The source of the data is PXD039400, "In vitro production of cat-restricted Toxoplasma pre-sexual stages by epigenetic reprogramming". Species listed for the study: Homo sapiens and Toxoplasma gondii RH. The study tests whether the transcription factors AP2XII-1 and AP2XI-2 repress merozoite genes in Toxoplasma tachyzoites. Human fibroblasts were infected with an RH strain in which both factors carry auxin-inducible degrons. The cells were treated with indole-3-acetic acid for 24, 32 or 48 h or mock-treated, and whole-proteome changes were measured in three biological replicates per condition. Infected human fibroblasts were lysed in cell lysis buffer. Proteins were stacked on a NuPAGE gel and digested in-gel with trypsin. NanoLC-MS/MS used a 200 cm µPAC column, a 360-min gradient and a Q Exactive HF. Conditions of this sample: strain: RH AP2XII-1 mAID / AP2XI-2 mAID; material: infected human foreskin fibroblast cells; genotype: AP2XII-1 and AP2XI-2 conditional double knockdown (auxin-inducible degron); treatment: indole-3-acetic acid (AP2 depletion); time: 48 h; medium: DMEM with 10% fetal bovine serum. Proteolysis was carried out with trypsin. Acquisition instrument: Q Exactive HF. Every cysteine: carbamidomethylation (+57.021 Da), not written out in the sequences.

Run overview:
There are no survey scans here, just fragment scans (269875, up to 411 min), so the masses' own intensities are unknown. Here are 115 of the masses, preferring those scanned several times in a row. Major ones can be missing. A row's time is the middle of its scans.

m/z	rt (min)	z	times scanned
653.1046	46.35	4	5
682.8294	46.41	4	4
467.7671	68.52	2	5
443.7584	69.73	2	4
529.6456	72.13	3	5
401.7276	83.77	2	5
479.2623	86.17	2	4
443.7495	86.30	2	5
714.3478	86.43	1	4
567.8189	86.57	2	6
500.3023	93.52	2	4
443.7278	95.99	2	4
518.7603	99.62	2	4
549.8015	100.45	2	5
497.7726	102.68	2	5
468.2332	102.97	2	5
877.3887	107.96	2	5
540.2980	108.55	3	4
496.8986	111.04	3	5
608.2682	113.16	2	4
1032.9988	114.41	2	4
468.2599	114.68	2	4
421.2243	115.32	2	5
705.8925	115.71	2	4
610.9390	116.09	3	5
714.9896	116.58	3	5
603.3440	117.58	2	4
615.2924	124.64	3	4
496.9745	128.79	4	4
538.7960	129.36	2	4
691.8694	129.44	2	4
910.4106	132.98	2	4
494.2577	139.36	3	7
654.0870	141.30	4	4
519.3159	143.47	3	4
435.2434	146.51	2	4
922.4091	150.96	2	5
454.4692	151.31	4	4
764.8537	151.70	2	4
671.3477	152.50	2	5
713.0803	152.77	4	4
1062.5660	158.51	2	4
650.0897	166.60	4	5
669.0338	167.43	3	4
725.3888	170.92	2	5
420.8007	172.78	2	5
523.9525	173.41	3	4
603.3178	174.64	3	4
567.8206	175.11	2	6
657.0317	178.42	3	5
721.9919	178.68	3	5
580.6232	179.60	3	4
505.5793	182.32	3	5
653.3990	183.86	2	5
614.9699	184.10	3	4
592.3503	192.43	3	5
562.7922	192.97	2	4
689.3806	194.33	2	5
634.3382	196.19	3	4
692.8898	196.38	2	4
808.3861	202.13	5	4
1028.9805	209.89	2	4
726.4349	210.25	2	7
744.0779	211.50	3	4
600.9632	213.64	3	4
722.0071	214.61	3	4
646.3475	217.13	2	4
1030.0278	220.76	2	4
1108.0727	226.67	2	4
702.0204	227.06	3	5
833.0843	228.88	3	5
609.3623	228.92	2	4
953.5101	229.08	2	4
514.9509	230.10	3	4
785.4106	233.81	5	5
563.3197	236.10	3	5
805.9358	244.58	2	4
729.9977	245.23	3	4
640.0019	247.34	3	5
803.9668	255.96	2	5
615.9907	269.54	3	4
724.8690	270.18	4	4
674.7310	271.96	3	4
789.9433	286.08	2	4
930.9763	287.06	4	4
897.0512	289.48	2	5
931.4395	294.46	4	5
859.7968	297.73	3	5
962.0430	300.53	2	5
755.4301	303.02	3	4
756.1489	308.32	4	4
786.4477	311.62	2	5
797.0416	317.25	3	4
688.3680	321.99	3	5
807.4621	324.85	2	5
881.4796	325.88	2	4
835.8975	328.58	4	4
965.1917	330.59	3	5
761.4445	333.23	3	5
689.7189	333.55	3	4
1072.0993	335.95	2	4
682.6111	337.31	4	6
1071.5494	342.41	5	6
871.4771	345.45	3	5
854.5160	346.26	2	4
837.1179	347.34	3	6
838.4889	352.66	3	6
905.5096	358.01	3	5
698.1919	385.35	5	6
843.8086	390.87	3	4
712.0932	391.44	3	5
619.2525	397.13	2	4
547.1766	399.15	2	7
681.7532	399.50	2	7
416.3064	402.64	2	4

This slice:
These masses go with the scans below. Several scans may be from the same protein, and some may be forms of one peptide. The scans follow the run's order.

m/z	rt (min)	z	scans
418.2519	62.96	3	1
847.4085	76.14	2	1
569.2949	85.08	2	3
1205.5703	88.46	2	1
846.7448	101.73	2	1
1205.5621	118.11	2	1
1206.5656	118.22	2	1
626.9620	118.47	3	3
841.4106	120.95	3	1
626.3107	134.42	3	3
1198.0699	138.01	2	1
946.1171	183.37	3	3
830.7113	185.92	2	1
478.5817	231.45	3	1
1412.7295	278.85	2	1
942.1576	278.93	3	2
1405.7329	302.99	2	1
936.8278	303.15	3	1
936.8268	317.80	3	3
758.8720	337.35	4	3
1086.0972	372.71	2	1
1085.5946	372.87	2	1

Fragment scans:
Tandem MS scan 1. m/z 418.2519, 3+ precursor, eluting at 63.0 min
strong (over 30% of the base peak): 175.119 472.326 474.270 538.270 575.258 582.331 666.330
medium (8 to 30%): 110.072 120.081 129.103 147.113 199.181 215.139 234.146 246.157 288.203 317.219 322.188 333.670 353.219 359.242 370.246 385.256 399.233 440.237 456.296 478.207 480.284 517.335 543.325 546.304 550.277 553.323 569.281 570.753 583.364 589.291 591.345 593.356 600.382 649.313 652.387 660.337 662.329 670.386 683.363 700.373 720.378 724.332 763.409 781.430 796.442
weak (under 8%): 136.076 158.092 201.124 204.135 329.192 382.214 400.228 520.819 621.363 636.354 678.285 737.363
Peaks accounted for:
- 175.12: y1
- 246.16: y2
- 359.24: y3
- 472.33: y4
- 600.38: y5
- 370.25: b3
- 582.33: b5
- 781.43: b7
- 158.09: y1-NH3
- 583.36: y5-NH3
- 353.22: b3-NH3
- 763.41: b7-H2O
- 382.21: b7-H2O++
Rank 1: KQLPDAQLLAR
Reliability: 99%

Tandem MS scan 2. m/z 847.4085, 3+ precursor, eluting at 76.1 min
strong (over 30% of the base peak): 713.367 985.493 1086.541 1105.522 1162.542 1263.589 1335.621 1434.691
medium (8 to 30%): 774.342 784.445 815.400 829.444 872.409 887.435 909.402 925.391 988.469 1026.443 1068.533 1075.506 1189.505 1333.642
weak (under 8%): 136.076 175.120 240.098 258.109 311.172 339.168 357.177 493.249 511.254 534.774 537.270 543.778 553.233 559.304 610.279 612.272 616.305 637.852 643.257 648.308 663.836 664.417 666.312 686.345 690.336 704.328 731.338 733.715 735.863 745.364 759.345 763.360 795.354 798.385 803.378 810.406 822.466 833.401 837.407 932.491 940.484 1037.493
Peaks accounted for:
- 537.27: y5
- 666.31: y6
- 795.35: y7
- 909.40: y8
- 1105.52: y10
- 686.35: b7
- 872.41: b9
- 985.49: b10
- 493.25: b10++
- 1086.54: b11
- 543.78: b11++
- 648.31: y6-H2O
- 1068.53: b11-H2O
- 534.77: b11-H2O++
- 240.10: int(GAE-H2O)
- 258.11: int(GAE)
- 311.17: int(PVN)
Rank 1: KGAESVNEGLTISM[Oxidation]PVNEETGMTK isolated at M+2
Reliability: 90%

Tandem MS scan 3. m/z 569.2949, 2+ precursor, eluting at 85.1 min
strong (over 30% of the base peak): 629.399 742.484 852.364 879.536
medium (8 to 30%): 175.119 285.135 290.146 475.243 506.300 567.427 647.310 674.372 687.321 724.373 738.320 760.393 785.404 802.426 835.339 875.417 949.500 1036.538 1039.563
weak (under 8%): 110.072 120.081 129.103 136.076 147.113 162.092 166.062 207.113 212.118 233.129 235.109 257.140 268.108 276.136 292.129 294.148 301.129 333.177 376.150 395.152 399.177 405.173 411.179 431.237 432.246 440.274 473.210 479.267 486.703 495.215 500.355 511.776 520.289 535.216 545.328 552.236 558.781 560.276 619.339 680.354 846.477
Peaks accounted for:
- 147.11: y1
- 333.18: y3
- 432.25: y4
- 545.33: y5
- 674.37: y6
- 802.43: y7
- 949.50: y8
- 1036.54: y9
- 129.10: y1-H2O
- 785.40: y7-NH3
- 120.08: immonium F
Rank 1: TSFQELVGEK
Reliability: 90%

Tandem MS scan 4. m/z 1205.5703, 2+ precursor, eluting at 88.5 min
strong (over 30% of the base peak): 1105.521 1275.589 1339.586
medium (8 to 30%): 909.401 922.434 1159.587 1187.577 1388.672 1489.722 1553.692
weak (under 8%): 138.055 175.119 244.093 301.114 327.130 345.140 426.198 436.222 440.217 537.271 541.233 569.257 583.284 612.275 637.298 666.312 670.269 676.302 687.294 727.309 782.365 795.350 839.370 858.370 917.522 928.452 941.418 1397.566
Peaks accounted for:
- 436.22: y4
- 537.27: y5
- 666.31: y6
- 795.35: y7
- 909.40: y8
- 1105.52: y10
- 1339.59: y12
- 345.14: b4
- 687.29: b7
- 1275.59: y12-CH4SO
- 1388.67: y13-CH4SO
- 1489.72: y14-CH4SO
- 327.13: b4-H2O
- 426.20: b5-H2O
- 670.27: b7-NH3
- 941.42: b10-NH3
- 244.09: int(NE)
- 301.11: int(NEG)
- 440.22: int(PVNE)
- 569.26: int(PVNEE)
Rank 1: GAESVNEGLTISM[Oxidation]PVNEETGMTK
Reliability: 90%

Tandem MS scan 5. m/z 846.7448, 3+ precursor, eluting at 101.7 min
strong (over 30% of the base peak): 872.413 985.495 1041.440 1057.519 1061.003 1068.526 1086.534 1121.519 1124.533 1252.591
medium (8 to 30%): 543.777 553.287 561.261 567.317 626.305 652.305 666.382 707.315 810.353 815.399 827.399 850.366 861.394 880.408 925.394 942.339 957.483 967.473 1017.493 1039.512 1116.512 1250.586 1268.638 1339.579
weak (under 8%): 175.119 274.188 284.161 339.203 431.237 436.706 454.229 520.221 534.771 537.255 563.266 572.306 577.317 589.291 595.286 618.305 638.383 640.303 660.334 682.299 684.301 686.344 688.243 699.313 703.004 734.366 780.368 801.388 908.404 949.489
Peaks accounted for:
- 682.30: y6
- 925.39: y8
- 1121.52: y10
- 561.26: y10++
- 1339.58: y12
- 572.31: b6
- 686.34: b7
- 815.40: b8
- 872.41: b9
- 436.71: b9++
- 985.50: b10
- 1086.53: b11
- 543.78: b11++
- 618.31: y6-CH4SO
- 861.39: y8-CH4SO
- 1057.52: y10-CH4SO
- 967.47: b10-H2O
- 1068.53: b11-H2O
- 534.77: b11-H2O++
- 1268.64: b13-H2O
Rank 1: KGAESVNEGLTISMPVNEETGM[Oxidation]TK
Reliability: 90%

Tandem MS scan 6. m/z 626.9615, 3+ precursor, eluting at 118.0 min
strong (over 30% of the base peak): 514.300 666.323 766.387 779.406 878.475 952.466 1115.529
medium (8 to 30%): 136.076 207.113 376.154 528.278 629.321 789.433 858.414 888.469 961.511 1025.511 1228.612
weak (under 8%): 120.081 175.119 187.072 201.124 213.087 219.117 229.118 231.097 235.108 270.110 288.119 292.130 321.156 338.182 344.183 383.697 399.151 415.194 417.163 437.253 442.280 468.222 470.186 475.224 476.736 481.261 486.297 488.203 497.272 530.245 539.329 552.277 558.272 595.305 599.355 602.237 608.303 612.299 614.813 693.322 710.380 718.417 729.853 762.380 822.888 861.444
Peaks accounted for:
- 175.12: y1
- 514.30: y4
- 629.32: y5
- 766.39: y6
- 383.70: y6++
- 952.47: y7
- 476.74: y7++
- 1115.53: y8
- 558.27: y8++
- 1228.61: y9
- 614.81: y9++
- 729.85: y11++
- 822.89: y13++
- 858.41: y14++
- 235.11: b2
- 292.13: b3
- 497.27: y4-NH3
- 612.30: y5-NH3
- 468.22: y7-NH3++
- 207.11: a2
- 187.07: int(GE)
- 213.09: int(DP)
- 231.10: int(ET)
- 270.11: int(GET-H2O)
- 288.12: int(GET)
- 344.18: int(TEI)
- 417.16: int(GETE)
- 602.24: int(YWHD)
- 136.08: immonium Y
Rank 1: YAGETEIYWHDPIER
Reliability: 99%

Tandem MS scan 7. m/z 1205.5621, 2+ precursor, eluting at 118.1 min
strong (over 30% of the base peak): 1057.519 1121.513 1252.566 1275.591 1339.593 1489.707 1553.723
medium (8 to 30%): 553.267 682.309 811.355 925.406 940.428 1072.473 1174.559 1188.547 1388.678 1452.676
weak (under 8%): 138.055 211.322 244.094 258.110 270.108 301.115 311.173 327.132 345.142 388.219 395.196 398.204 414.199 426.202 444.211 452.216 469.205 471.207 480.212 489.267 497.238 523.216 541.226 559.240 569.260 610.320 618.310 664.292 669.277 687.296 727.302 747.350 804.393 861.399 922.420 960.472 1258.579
The same precursor as scan 4, but 30 min later. A modification may sit on another residue here, which would move the fragments between the two sites. Shared peaks include scan 4's b4, b7 and y12.
Peaks accounted for:
- 395.20: y3
- 452.22: y4
- 553.27: y5
- 682.31: y6
- 811.36: y7
- 925.41: y8
- 1121.51: y10
- 1252.57: y11
- 1339.59: y12
- 1452.68: y13
- 1553.72: y14
- 258.11: b3
- 345.14: b4
- 444.21: b5
- 687.30: b7
- 388.22: y4-CH4SO
- 489.27: y5-CH4SO
- 618.31: y6-CH4SO
- 664.29: y6-H2O
- 747.35: y7-CH4SO
- 861.40: y8-CH4SO
- 960.47: y9-CH4SO
- 1057.52: y10-CH4SO
- 1275.59: y12-CH4SO
- 1388.68: y13-CH4SO
- 327.13: b4-H2O
- 426.20: b5-H2O
- 541.23: b6-NH3
- 244.09: int(NE)
- 301.12: int(NEG)
- 311.17: int(PVN)
- 414.20: int(NEGL)
- 569.26: int(PVNEE)
Rank 1: GAESVNEGLTISMPVNEETGM[Oxidation]TK
Reliability: 99%

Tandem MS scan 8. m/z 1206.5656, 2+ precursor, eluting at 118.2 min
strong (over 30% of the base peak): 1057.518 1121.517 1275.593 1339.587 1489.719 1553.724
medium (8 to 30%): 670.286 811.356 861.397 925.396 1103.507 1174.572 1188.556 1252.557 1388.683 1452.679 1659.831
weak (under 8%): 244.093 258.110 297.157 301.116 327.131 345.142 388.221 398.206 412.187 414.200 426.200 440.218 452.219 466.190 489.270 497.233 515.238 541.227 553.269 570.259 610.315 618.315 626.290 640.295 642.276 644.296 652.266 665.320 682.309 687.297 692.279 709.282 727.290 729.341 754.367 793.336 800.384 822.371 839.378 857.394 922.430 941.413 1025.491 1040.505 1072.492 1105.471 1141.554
Peaks accounted for:
- 452.22: y4
- 553.27: y5
- 682.31: y6
- 811.36: y7
- 925.40: y8
- 1121.52: y10
- 1252.56: y11
- 1339.59: y12
- 1452.68: y13
- 1553.72: y14
- 258.11: b3
- 345.14: b4
- 687.30: b7
- 857.39: b9
- 388.22: y4-CH4SO
- 489.27: y5-CH4SO
- 618.32: y6-CH4SO
- 793.34: y7-H2O
- 861.40: y8-CH4SO
- 1057.52: y10-CH4SO
- 1103.51: y10-H2O
- 1188.56: y11-CH4SO
- 1275.59: y12-CH4SO
- 1388.68: y13-CH4SO
- 1489.72: y14-CH4SO
- 1659.83: y16-CH4SO
- 327.13: b4-H2O
- 426.20: b5-H2O
- 541.23: b6-NH3
- 727.29: b8-NH3
- 941.41: b10-NH3
- 1141.55: b12-NH3
- 244.09: int(NE)
- 301.12: int(NEG)
- 414.20: int(NEGL)
- 440.22: int(PVNE)
Rank 1: GAESVNEGLTISMPVNEETGM[Oxidation]TK isolated at M+2
Reliability: 99%

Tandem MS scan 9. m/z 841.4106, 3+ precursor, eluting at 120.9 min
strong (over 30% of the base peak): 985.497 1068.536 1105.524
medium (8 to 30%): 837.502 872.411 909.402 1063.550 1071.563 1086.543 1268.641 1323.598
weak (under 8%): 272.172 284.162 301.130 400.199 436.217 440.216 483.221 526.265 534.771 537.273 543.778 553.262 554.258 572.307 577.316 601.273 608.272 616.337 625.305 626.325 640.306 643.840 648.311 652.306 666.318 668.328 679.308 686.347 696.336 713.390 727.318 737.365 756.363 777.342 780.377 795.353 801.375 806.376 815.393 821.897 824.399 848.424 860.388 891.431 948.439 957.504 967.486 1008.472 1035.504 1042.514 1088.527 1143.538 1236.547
Compared with scan 5, the neutral mass is about 16.00 Da lighter. Recurring here: that scan's b6, b7, b8, b9, b10, b11 and b11++. Moved by the same mass, divided by the ion's charge: that scan's y8 to 909.40, y10 to 1105.52, y10++ to 553.26, y12 to 1323.60.
Peaks accounted for:
- 436.22: y4
- 537.27: y5
- 666.32: y6
- 795.35: y7
- 909.40: y8
- 1008.47: y9
- 1105.52: y10
- 553.26: y10++
- 1236.55: y11
- 1323.60: y12
- 572.31: b6
- 686.35: b7
- 815.39: b8
- 872.41: b9
- 985.50: b10
- 1086.54: b11
- 543.78: b11++
- 643.84: b13++
- 648.31: y6-H2O
- 777.34: y7-H2O
- 668.33: b7-H2O
- 967.49: b10-H2O
- 1068.54: b11-H2O
- 534.77: b11-H2O++
- 1268.64: b13-H2O
- 1035.50: b20-NH3++
- 957.50: a10
- 440.22: int(PVNE)
Rank 1: KGAESVNEGLTISMPVNEETGMTK
Reliability: 99%

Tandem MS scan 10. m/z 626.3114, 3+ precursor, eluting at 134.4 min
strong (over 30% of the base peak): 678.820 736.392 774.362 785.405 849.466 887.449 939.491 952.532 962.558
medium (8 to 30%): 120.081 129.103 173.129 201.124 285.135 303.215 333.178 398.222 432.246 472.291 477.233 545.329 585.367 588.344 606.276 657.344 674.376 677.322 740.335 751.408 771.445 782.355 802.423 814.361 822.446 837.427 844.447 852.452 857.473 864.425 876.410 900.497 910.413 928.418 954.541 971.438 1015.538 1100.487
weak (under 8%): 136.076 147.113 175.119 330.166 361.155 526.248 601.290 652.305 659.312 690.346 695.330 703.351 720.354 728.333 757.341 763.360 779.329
Relative to scan 3, this peptide measures about 739.34 Da heavier. Recurring here: that scan's y1, y3, y4, y5, y6 and y7.
Peaks accounted for:
- 147.11: y1
- 333.18: y3
- 432.25: y4
- 545.33: y5
- 674.38: y6
- 802.42: y7
- 740.34: b6
- 928.42: b8
- 129.10: y1-H2O
- 657.34: y6-NH3
- 785.41: y7-NH3
- 690.35: y12-H2O++
- 864.43: b8-CH4SO
- 910.41: b8-H2O
- 120.08: immonium F
- 136.08: immonium Y
Rank 1: FGM[Oxidation]KPYTSFQELVGEK
Reliability: 99%

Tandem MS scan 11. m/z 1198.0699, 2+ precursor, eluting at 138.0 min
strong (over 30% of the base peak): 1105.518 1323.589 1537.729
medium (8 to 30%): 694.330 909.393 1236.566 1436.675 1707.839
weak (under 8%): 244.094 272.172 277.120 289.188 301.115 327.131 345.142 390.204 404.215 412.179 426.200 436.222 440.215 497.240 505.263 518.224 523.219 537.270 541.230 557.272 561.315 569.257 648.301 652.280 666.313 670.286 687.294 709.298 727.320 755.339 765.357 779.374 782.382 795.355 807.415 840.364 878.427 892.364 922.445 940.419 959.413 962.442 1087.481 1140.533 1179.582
Peaks accounted for:
- 436.22: y4
- 537.27: y5
- 666.31: y6
- 795.36: y7
- 909.39: y8
- 1105.52: y10
- 1236.57: y11
- 1323.59: y12
- 1436.68: y13
- 1537.73: y14
- 1707.84: y16
- 345.14: b4
- 687.29: b7
- 648.30: y6-H2O
- 892.36: y8-NH3
- 327.13: b4-H2O
- 426.20: b5-H2O
- 541.23: b6-NH3
- 244.09: int(NE)
- 301.12: int(NEG)
- 440.22: int(PVNE)
- 569.26: int(PVNEE)
Rank 1: GAESVNEGLTISMPVNEETGMTK isolated at M+1
Reliability: 99%

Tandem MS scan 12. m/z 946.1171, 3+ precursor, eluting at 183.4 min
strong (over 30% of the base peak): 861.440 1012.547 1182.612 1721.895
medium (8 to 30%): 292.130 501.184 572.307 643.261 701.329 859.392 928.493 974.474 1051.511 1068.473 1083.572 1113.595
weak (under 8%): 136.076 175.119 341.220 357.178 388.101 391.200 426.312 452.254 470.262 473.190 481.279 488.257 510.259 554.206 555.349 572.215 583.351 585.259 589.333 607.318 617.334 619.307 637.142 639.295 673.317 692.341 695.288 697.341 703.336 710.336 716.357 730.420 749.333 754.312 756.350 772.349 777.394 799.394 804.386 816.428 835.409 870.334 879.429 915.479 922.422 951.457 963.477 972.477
Peaks accounted for:
- 175.12: y1
- 703.34: y5
- 816.43: y6
- 915.48: y7
- 1012.55: y8
- 1083.57: y9
- 1721.90: y15
- 861.44: y15++
- 292.13: b2
- 391.20: b3
- 619.31: b5
- 799.39: y6-NH3
- 804.39: y14-NH3++
- 341.22: int(QVL)
- 510.26: int(PPSVE)
- 639.30: int(PPSVEE)
- 136.08: immonium Y
Rank 1: YQVLDGEM[Oxidation]YPPSVEEAPVLMHYPR
Reliability: 90%

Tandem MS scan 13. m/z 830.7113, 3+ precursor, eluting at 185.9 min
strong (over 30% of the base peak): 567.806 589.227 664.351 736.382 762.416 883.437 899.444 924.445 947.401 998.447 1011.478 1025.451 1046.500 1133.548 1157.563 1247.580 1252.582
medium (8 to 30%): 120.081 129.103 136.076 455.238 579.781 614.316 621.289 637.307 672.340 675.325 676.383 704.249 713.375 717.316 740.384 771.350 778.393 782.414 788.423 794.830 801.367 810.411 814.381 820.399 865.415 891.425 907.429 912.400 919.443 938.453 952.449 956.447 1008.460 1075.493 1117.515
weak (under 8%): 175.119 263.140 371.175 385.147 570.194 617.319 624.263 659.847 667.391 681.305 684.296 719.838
Peaks accounted for:
- 621.29: y5
- 947.40: y8
- 1117.52: y10
- 614.32: b5
- 713.38: b6
- 1157.56: b9
- 129.10: y1-H2O
- 717.32: y6-H2O
- 814.38: y7-H2O
- 1011.48: b8-NH3
- 120.08: immonium F
Rank 1: DQLKEVWEETDGLDPNDFDPK
Reliability: 50%

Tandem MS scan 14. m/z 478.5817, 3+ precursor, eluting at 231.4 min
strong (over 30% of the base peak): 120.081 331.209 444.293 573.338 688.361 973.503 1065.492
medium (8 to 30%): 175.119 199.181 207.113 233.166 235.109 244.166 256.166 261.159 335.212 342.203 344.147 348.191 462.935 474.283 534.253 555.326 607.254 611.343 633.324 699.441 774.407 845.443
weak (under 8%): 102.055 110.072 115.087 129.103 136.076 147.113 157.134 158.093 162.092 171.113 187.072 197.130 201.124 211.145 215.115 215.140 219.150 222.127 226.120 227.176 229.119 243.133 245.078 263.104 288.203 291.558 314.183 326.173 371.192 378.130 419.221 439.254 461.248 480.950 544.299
Peaks accounted for:
- 175.12: y1
- 331.21: y3
- 444.29: y4
- 573.34: y5
- 688.36: y6
- 1065.49: y9
- 256.17: b3
- 158.09: y1-NH3
- 215.12: y2-NH3
- 314.18: y3-NH3
- 555.33: y5-H2O
- 115.09: a2
- 199.18: int(LL-CO)
- 201.12: int(LD-CO)
- 215.14: int(EI-CO)
- 227.18: int(LL)
- 229.12: int(LD)
- 235.11: int(DF-CO)
- 243.13: int(EI)
- 245.08: int(DE)
- 263.10: int(DF)
- 342.20: int(LLD)
- 344.15: int(LDD)
- 378.13: int(DDF)
- 102.06: immonium E
- 120.08: immonium F
Rank 1: AALLDDFDEIVGR
Reliability: 99%

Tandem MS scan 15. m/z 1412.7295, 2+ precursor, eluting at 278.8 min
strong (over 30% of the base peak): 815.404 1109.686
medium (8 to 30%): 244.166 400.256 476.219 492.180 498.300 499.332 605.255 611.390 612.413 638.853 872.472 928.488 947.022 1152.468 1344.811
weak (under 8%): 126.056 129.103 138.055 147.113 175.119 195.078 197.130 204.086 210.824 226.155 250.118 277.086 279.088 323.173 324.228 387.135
Peaks accounted for:
- 147.11: y1
- 244.17: y2
- 400.26: y4
- 499.33: y5
- 612.41: y6
- 1109.69: y11
- 476.22: b4
- 605.26: b5
- 815.40: b7
- 928.49: b8
- 129.10: y1-H2O
- 226.16: y2-H2O
- 197.13: int(VP)
- 277.09: int(M[Oxidation]E)
- 324.23: int(PLL)
- 492.18: int(SQM[Oxidation]E)
Rank 1: LSQM[Oxidation]EPLLQM[Oxidation]DYSFPSTIVLVGVPK
Reliability: 90%

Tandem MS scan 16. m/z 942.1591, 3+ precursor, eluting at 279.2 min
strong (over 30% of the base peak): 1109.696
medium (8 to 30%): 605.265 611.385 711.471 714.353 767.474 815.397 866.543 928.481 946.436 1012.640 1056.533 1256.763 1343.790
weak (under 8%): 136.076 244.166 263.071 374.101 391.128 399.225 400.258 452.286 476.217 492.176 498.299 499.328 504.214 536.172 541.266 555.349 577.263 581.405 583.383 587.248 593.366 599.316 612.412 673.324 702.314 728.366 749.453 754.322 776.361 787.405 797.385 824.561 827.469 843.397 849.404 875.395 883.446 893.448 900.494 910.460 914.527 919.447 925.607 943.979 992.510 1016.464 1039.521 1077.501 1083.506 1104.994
The same neutral mass as scan 15, at another charge and at about the same time. Recurring here: scan 15's b5, b7, b8, y2, y4, y5, y6 and y11.
Peaks accounted for:
- 244.17: y2
- 400.26: y4
- 499.33: y5
- 612.41: y6
- 711.47: y7
- 824.56: y8
- 925.61: y9
- 1012.64: y10
- 1109.70: y11
- 555.35: y11++
- 1256.76: y12
- 1343.79: y13
- 476.22: b4
- 605.27: b5
- 702.31: b6
- 815.40: b7
- 928.48: b8
- 1056.53: b9
- 587.25: b5-H2O
- 797.39: b7-H2O
- 910.46: b8-H2O
- 1039.52: b9-NH3
- 577.26: a5
- 787.41: a7
- 263.07: int(M[Oxidation]D)
- 391.13: int(QM[Oxidation]D)
- 399.23: int(PSTI)
- 452.29: int(PLLQ)
- 492.18: int(SQM[Oxidation]E)
- 504.21: int(LQM[Oxidation]D)
- 714.35: int(PLLQM[Oxidation]D)
- 136.08: immonium Y
Rank 1: LSQM[Oxidation]EPLLQM[Oxidation]DYSFPSTIVLVGVPK
Reliability: 99%

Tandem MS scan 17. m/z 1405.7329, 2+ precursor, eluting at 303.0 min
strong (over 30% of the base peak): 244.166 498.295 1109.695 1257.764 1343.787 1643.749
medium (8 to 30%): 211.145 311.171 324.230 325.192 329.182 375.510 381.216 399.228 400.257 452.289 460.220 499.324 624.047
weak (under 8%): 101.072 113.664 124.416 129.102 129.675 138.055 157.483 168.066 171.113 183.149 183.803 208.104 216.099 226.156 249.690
Peaks accounted for:
- 244.17: y2
- 400.26: y4
- 499.32: y5
- 1109.70: y11
- 1343.79: y13
- 329.18: b3
- 460.22: b4
- 129.10: y1-H2O
- 226.16: y2-H2O
- 311.17: b3-H2O
- 183.15: int(PL-CO)
- 211.15: int(PL)
- 216.10: int(SQ)
- 324.23: int(PLL)
- 399.23: int(PSTI)
- 452.29: int(PLLQ)
- 498.30: int(PSTIV)
- 101.07: immonium Q
Rank 1: LSQMEPLLQM[Oxidation]DYSFPSTIVLVGVPK isolated at M+2
Reliability: 70%
Other contenders: LSQMEPLLQ[Deamidated]M[Oxidation]DYSFPSTIVLVGVPK isolated at M+1 (15%)

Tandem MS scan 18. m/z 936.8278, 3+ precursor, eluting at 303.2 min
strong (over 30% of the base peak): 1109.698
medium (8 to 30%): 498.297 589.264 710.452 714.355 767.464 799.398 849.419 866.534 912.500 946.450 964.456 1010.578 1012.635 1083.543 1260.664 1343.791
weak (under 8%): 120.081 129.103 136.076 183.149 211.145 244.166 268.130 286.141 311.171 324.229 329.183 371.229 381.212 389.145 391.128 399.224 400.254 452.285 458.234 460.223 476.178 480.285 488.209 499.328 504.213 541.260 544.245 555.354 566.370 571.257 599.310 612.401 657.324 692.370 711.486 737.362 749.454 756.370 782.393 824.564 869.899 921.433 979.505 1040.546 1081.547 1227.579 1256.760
Relative to scan 15, this peptide measures about 15.98 Da lighter. Recurring here: scan 15's y2, y4, y5, y6 and y11. Moved by the same mass: scan 15's b5 to 589.26, b8 to 912.50.
Peaks accounted for:
- 244.17: y2
- 400.25: y4
- 499.33: y5
- 612.40: y6
- 711.49: y7
- 824.56: y8
- 1012.64: y10
- 1109.70: y11
- 555.35: y11++
- 1256.76: y12
- 1343.79: y13
- 329.18: b3
- 460.22: b4
- 589.26: b5
- 799.40: b7
- 912.50: b8
- 1040.55: b9
- 129.10: y1-H2O
- 311.17: b3-H2O
- 571.26: b5-H2O
- 183.15: int(PL-CO)
- 211.15: int(PL)
- 268.13: int(PST-H2O)
- 286.14: int(PST)
- 324.23: int(PLL)
- 391.13: int(QM[Oxidation]D)
- 399.22: int(PSTI)
- 452.29: int(PLLQ)
- 498.30: int(PSTIV)
- 504.21: int(LQM[Oxidation]D)
- 714.36: int(PLLQM[Oxidation]D)
- 120.08: immonium F
- 136.08: immonium Y
Rank 1: LSQMEPLLQM[Oxidation]DYSFPSTIVLVGVPK
Reliability: 99%

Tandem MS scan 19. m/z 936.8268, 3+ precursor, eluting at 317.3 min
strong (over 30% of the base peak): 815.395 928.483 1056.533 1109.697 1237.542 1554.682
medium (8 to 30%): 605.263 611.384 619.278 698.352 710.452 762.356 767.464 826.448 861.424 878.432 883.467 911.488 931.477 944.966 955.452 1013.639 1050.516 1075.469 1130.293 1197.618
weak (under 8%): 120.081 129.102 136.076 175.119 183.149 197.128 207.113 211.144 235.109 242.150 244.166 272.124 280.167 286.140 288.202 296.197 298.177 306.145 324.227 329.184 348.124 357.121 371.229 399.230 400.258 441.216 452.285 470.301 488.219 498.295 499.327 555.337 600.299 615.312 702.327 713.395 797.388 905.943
Same precursor as scan 18, but 14 min later. A modification may sit on another residue here, which would move the fragments between the two sites. Recurring here: that scan's b3, y2, y4, y5 and y11.
Peaks accounted for:
- 244.17: y2
- 400.26: y4
- 499.33: y5
- 1109.70: y11
- 329.18: b3
- 605.26: b5
- 702.33: b6
- 815.40: b7
- 928.48: b8
- 1056.53: b9
- 129.10: y1-H2O
- 797.39: b7-H2O
- 286.14: int(PST)
- 324.23: int(PLL)
- 488.22: int(LQMD)
- 498.30: int(PSTIV)
- 611.38: int(PSTIVL)
- 698.35: int(PLLQMD)
- 120.08: immonium F
- 136.08: immonium Y
Rank 1: LSQM[Oxidation]EPLLQMDYSFPSTIVLVGVPK
Reliability: 90%

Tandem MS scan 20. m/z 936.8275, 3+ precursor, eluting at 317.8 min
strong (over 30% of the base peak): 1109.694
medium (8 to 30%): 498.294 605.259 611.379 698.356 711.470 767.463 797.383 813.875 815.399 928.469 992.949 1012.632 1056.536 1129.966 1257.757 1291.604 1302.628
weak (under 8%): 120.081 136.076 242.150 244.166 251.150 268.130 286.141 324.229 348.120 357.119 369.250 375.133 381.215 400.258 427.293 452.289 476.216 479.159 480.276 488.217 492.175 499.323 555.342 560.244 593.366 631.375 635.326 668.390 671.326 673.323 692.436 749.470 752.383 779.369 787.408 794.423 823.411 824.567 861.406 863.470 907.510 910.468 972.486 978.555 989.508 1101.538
The same precursor as scan 18, but 15 min later. A modification may sit on another residue here, which would move the fragments between the two sites. Shared peaks include that scan's y2, y4, y5, y7, y8, y10, y11 and y11++.
Peaks accounted for:
- 244.17: y2
- 400.26: y4
- 499.32: y5
- 711.47: y7
- 824.57: y8
- 1012.63: y10
- 1109.69: y11
- 555.34: y11++
- 476.22: b4
- 605.26: b5
- 815.40: b7
- 928.47: b8
- 1056.54: b9
- 1302.63: b11
- 797.38: b7-H2O
- 910.47: b8-H2O
- 242.15: int(LQ)
- 268.13: int(PST-H2O)
- 286.14: int(PST)
- 324.23: int(PLL)
- 369.25: int(VLVG)
- 375.13: int(QMD)
- 427.29: int(TIVL)
- 452.29: int(PLLQ)
- 488.22: int(LQMD)
- 492.18: int(SQM[Oxidation]E)
- 498.29: int(PSTIV)
- 611.38: int(PSTIVL)
- 698.36: int(PLLQMD)
- 120.08: immonium F
- 136.08: immonium Y
Rank 1: LSQM[Oxidation]EPLLQMDYSFPSTIVLVGVPK
Reliability: 99%

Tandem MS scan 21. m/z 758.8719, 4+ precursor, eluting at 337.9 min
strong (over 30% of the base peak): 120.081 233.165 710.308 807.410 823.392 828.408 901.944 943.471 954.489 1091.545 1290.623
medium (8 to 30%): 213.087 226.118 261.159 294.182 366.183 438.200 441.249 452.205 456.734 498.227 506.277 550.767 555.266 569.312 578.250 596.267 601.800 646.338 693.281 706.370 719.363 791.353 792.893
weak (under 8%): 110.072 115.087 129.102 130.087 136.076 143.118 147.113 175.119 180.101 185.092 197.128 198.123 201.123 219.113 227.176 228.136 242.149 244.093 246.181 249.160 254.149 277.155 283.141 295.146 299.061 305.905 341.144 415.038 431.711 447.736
Peaks accounted for:
- 147.11: y1
- 294.18: y2
- 441.25: y3
- 569.31: y4
- 706.37: y5
- 807.41: y6
- 954.49: y7
- 1091.55: y8
- 1290.62: y10
- 719.36: y11++
- 792.89: y12++
- 828.41: y13++
- 901.94: y14++
- 261.16: b2
- 129.10: y1-H2O
- 130.09: y1-NH3
- 277.16: y2-NH3
- 601.80: y9-NH3++
- 233.17: a2
- 185.09: int(PD-CO)
- 198.12: int(PQ-CO)
- 213.09: int(PD)
- 219.11: int(FA)
- 226.12: int(PQ)
- 228.14: int(NL)
- 283.14: int(PQG)
- 295.15: int(FF)
- 341.14: int(DPQ)
- 366.18: int(FAF)
- 438.20: int(PDPQ)
- 596.27: int(PDPQGT)
- 110.07: immonium H
- 120.08: immonium F
Rank 1: FIPDPQGTNLM[Oxidation]FAFFAQHFTHQFFK
Reliability: 99%

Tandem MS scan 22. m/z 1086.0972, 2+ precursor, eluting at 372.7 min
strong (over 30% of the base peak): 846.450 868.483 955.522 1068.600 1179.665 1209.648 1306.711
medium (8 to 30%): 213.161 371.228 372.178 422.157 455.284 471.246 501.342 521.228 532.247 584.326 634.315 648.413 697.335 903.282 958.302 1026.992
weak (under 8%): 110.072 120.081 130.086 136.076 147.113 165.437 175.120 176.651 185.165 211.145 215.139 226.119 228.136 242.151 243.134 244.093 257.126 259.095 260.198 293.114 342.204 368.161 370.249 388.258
Peaks accounted for:
- 147.11: y1
- 260.20: y2
- 388.26: y3
- 501.34: y4
- 648.41: y5
- 868.48: y7
- 955.52: y8
- 1068.60: y9
- 213.16: b2
- 455.28: b4
- 584.33: b5
- 846.45: b7
- 130.09: y1-NH3
- 371.23: y3-NH3
- 1306.71: y11-H2O
- 185.17: a2
- 215.14: int(IE-CO)
- 228.14: int(VQ)
- 242.15: int(QL)
- 243.13: int(IE)
- 257.13: int(QQ)
- 259.10: int(EE)
- 293.11: int(EY)
- 342.20: int(VIE)
- 368.16: int(GYF)
- 372.18: int(IEE)
- 422.16: int(EEY)
- 471.25: int(VIEE)
- 521.23: int(EEYV)
- 120.08: immonium F
- 136.08: immonium Y
Rank 1: IVIEEYVQQLSGYFLQLK isolated at M+1
Reliability: 98%

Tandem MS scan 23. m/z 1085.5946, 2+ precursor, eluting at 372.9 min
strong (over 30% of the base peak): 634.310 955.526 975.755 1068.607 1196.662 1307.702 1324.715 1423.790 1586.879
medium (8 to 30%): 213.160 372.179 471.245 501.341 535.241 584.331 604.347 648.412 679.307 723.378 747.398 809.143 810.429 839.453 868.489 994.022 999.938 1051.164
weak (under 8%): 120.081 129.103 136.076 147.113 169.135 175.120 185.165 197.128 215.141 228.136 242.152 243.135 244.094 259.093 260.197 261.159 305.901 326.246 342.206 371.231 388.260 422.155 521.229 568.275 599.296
Peaks accounted for:
- 147.11: y1
- 260.20: y2
- 388.26: y3
- 501.34: y4
- 648.41: y5
- 868.49: y7
- 955.53: y8
- 1068.61: y9
- 1196.66: y10
- 1324.72: y11
- 1423.79: y12
- 1586.88: y13
- 213.16: b2
- 326.25: b3
- 584.33: b5
- 747.40: b6
- 129.10: y1-H2O
- 371.23: y3-NH3
- 1307.70: y11-NH3
- 185.17: a2
- 215.14: int(IE-CO)
- 228.14: int(VQ)
- 242.15: int(QL)
- 243.14: int(IE)
- 259.09: int(EE)
- 261.16: int(FL)
- 342.21: int(VIE)
- 372.18: int(IEE)
- 422.16: int(EEY)
- 471.25: int(VIEE)
- 521.23: int(EEYV)
- 535.24: int(IEEY)
- 120.08: immonium F
- 136.08: immonium Y
Rank 1: IVIEEYVQQLSGYFLQLK
Reliability: 99%

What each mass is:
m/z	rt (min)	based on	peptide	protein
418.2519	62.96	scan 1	KQLPDAQLLAR	PTGS1
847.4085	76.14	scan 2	KGAESVNEGLTISM[Oxidation]PVNEETGMTK isolated at M+2	Eukaryotic translation initiation factor 3 subunit B (B9PYW7)
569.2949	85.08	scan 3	TSFQELVGEK	PTGS1
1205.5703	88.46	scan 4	GAESVNEGLTISM[Oxidation]PVNEETGMTK	Eukaryotic translation initiation factor 3 subunit B (B9PYW7)
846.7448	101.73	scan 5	KGAESVNEGLTISMPVNEETGM[Oxidation]TK	Eukaryotic translation initiation factor 3 subunit B (B9PYW7)
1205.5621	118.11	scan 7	GAESVNEGLTISMPVNEETGM[Oxidation]TK	Eukaryotic translation initiation factor 3 subunit B (B9PYW7)
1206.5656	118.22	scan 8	GAESVNEGLTISMPVNEETGM[Oxidation]TK isolated at M+2	Eukaryotic translation initiation factor 3 subunit B (B9PYW7)
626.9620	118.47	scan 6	YAGETEIYWHDPIER	Eukaryotic translation initiation factor 3 subunit B (B9PYW7)
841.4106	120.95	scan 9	KGAESVNEGLTISMPVNEETGMTK	Eukaryotic translation initiation factor 3 subunit B (B9PYW7)
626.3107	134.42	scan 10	FGM[Oxidation]KPYTSFQELVGEK	PTGS1
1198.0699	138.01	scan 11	GAESVNEGLTISMPVNEETGMTK isolated at M+1	Eukaryotic translation initiation factor 3 subunit B (B9PYW7)
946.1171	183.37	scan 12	YQVLDGEM[Oxidation]YPPSVEEAPVLMHYPR	PTGS1
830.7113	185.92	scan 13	DQLKEVWEETDGLDPNDFDPK (only a guess)	NUCB2, if the peptide is right
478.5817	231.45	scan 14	AALLDDFDEIVGR	Eukaryotic translation initiation factor 3 subunit B (B9PYW7)
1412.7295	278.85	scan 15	LSQM[Oxidation]EPLLQM[Oxidation]DYSFPSTIVLVGVPK	Eukaryotic translation initiation factor 3 subunit B (B9PYW7)
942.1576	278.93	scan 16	LSQM[Oxidation]EPLLQM[Oxidation]DYSFPSTIVLVGVPK	Eukaryotic translation initiation factor 3 subunit B (B9PYW7)
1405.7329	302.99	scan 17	LSQMEPLLQM[Oxidation]DYSFPSTIVLVGVPK isolated at M+2 (uncertain)	Eukaryotic translation initiation factor 3 subunit B (B9PYW7)
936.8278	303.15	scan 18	LSQMEPLLQM[Oxidation]DYSFPSTIVLVGVPK	Eukaryotic translation initiation factor 3 subunit B (B9PYW7)
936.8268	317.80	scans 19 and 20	LSQM[Oxidation]EPLLQMDYSFPSTIVLVGVPK	Eukaryotic translation initiation factor 3 subunit B (B9PYW7)
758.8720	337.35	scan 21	FIPDPQGTNLM[Oxidation]FAFFAQHFTHQFFK	PTGS1
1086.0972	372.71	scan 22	IVIEEYVQQLSGYFLQLK isolated at M+1	PTGS1
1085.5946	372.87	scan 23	IVIEEYVQQLSGYFLQLK	PTGS1

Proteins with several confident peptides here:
- Scans 1, 3, 10, 12, 21, 22 and 23: 6 peptides of Prostaglandin G/H synthase 1 (PTGS1, P23219, Homo sapiens). These scans cover residues 168-178, 186-210, 253-276, 342-359 and 469-484 of its 599 residues.
- Scans 2, 4, 5, 6, 7, 8, 9, 11, 14, 15, 16, 17, 18, 19 and 20: 5 peptides of Eukaryotic translation initiation factor 3 subunit B (BN1205_053270, B9PYW7, Toxoplasma gondii). These scans cover residues 43-67, 91-114, 147-159 and 194-208 of its 756 residues.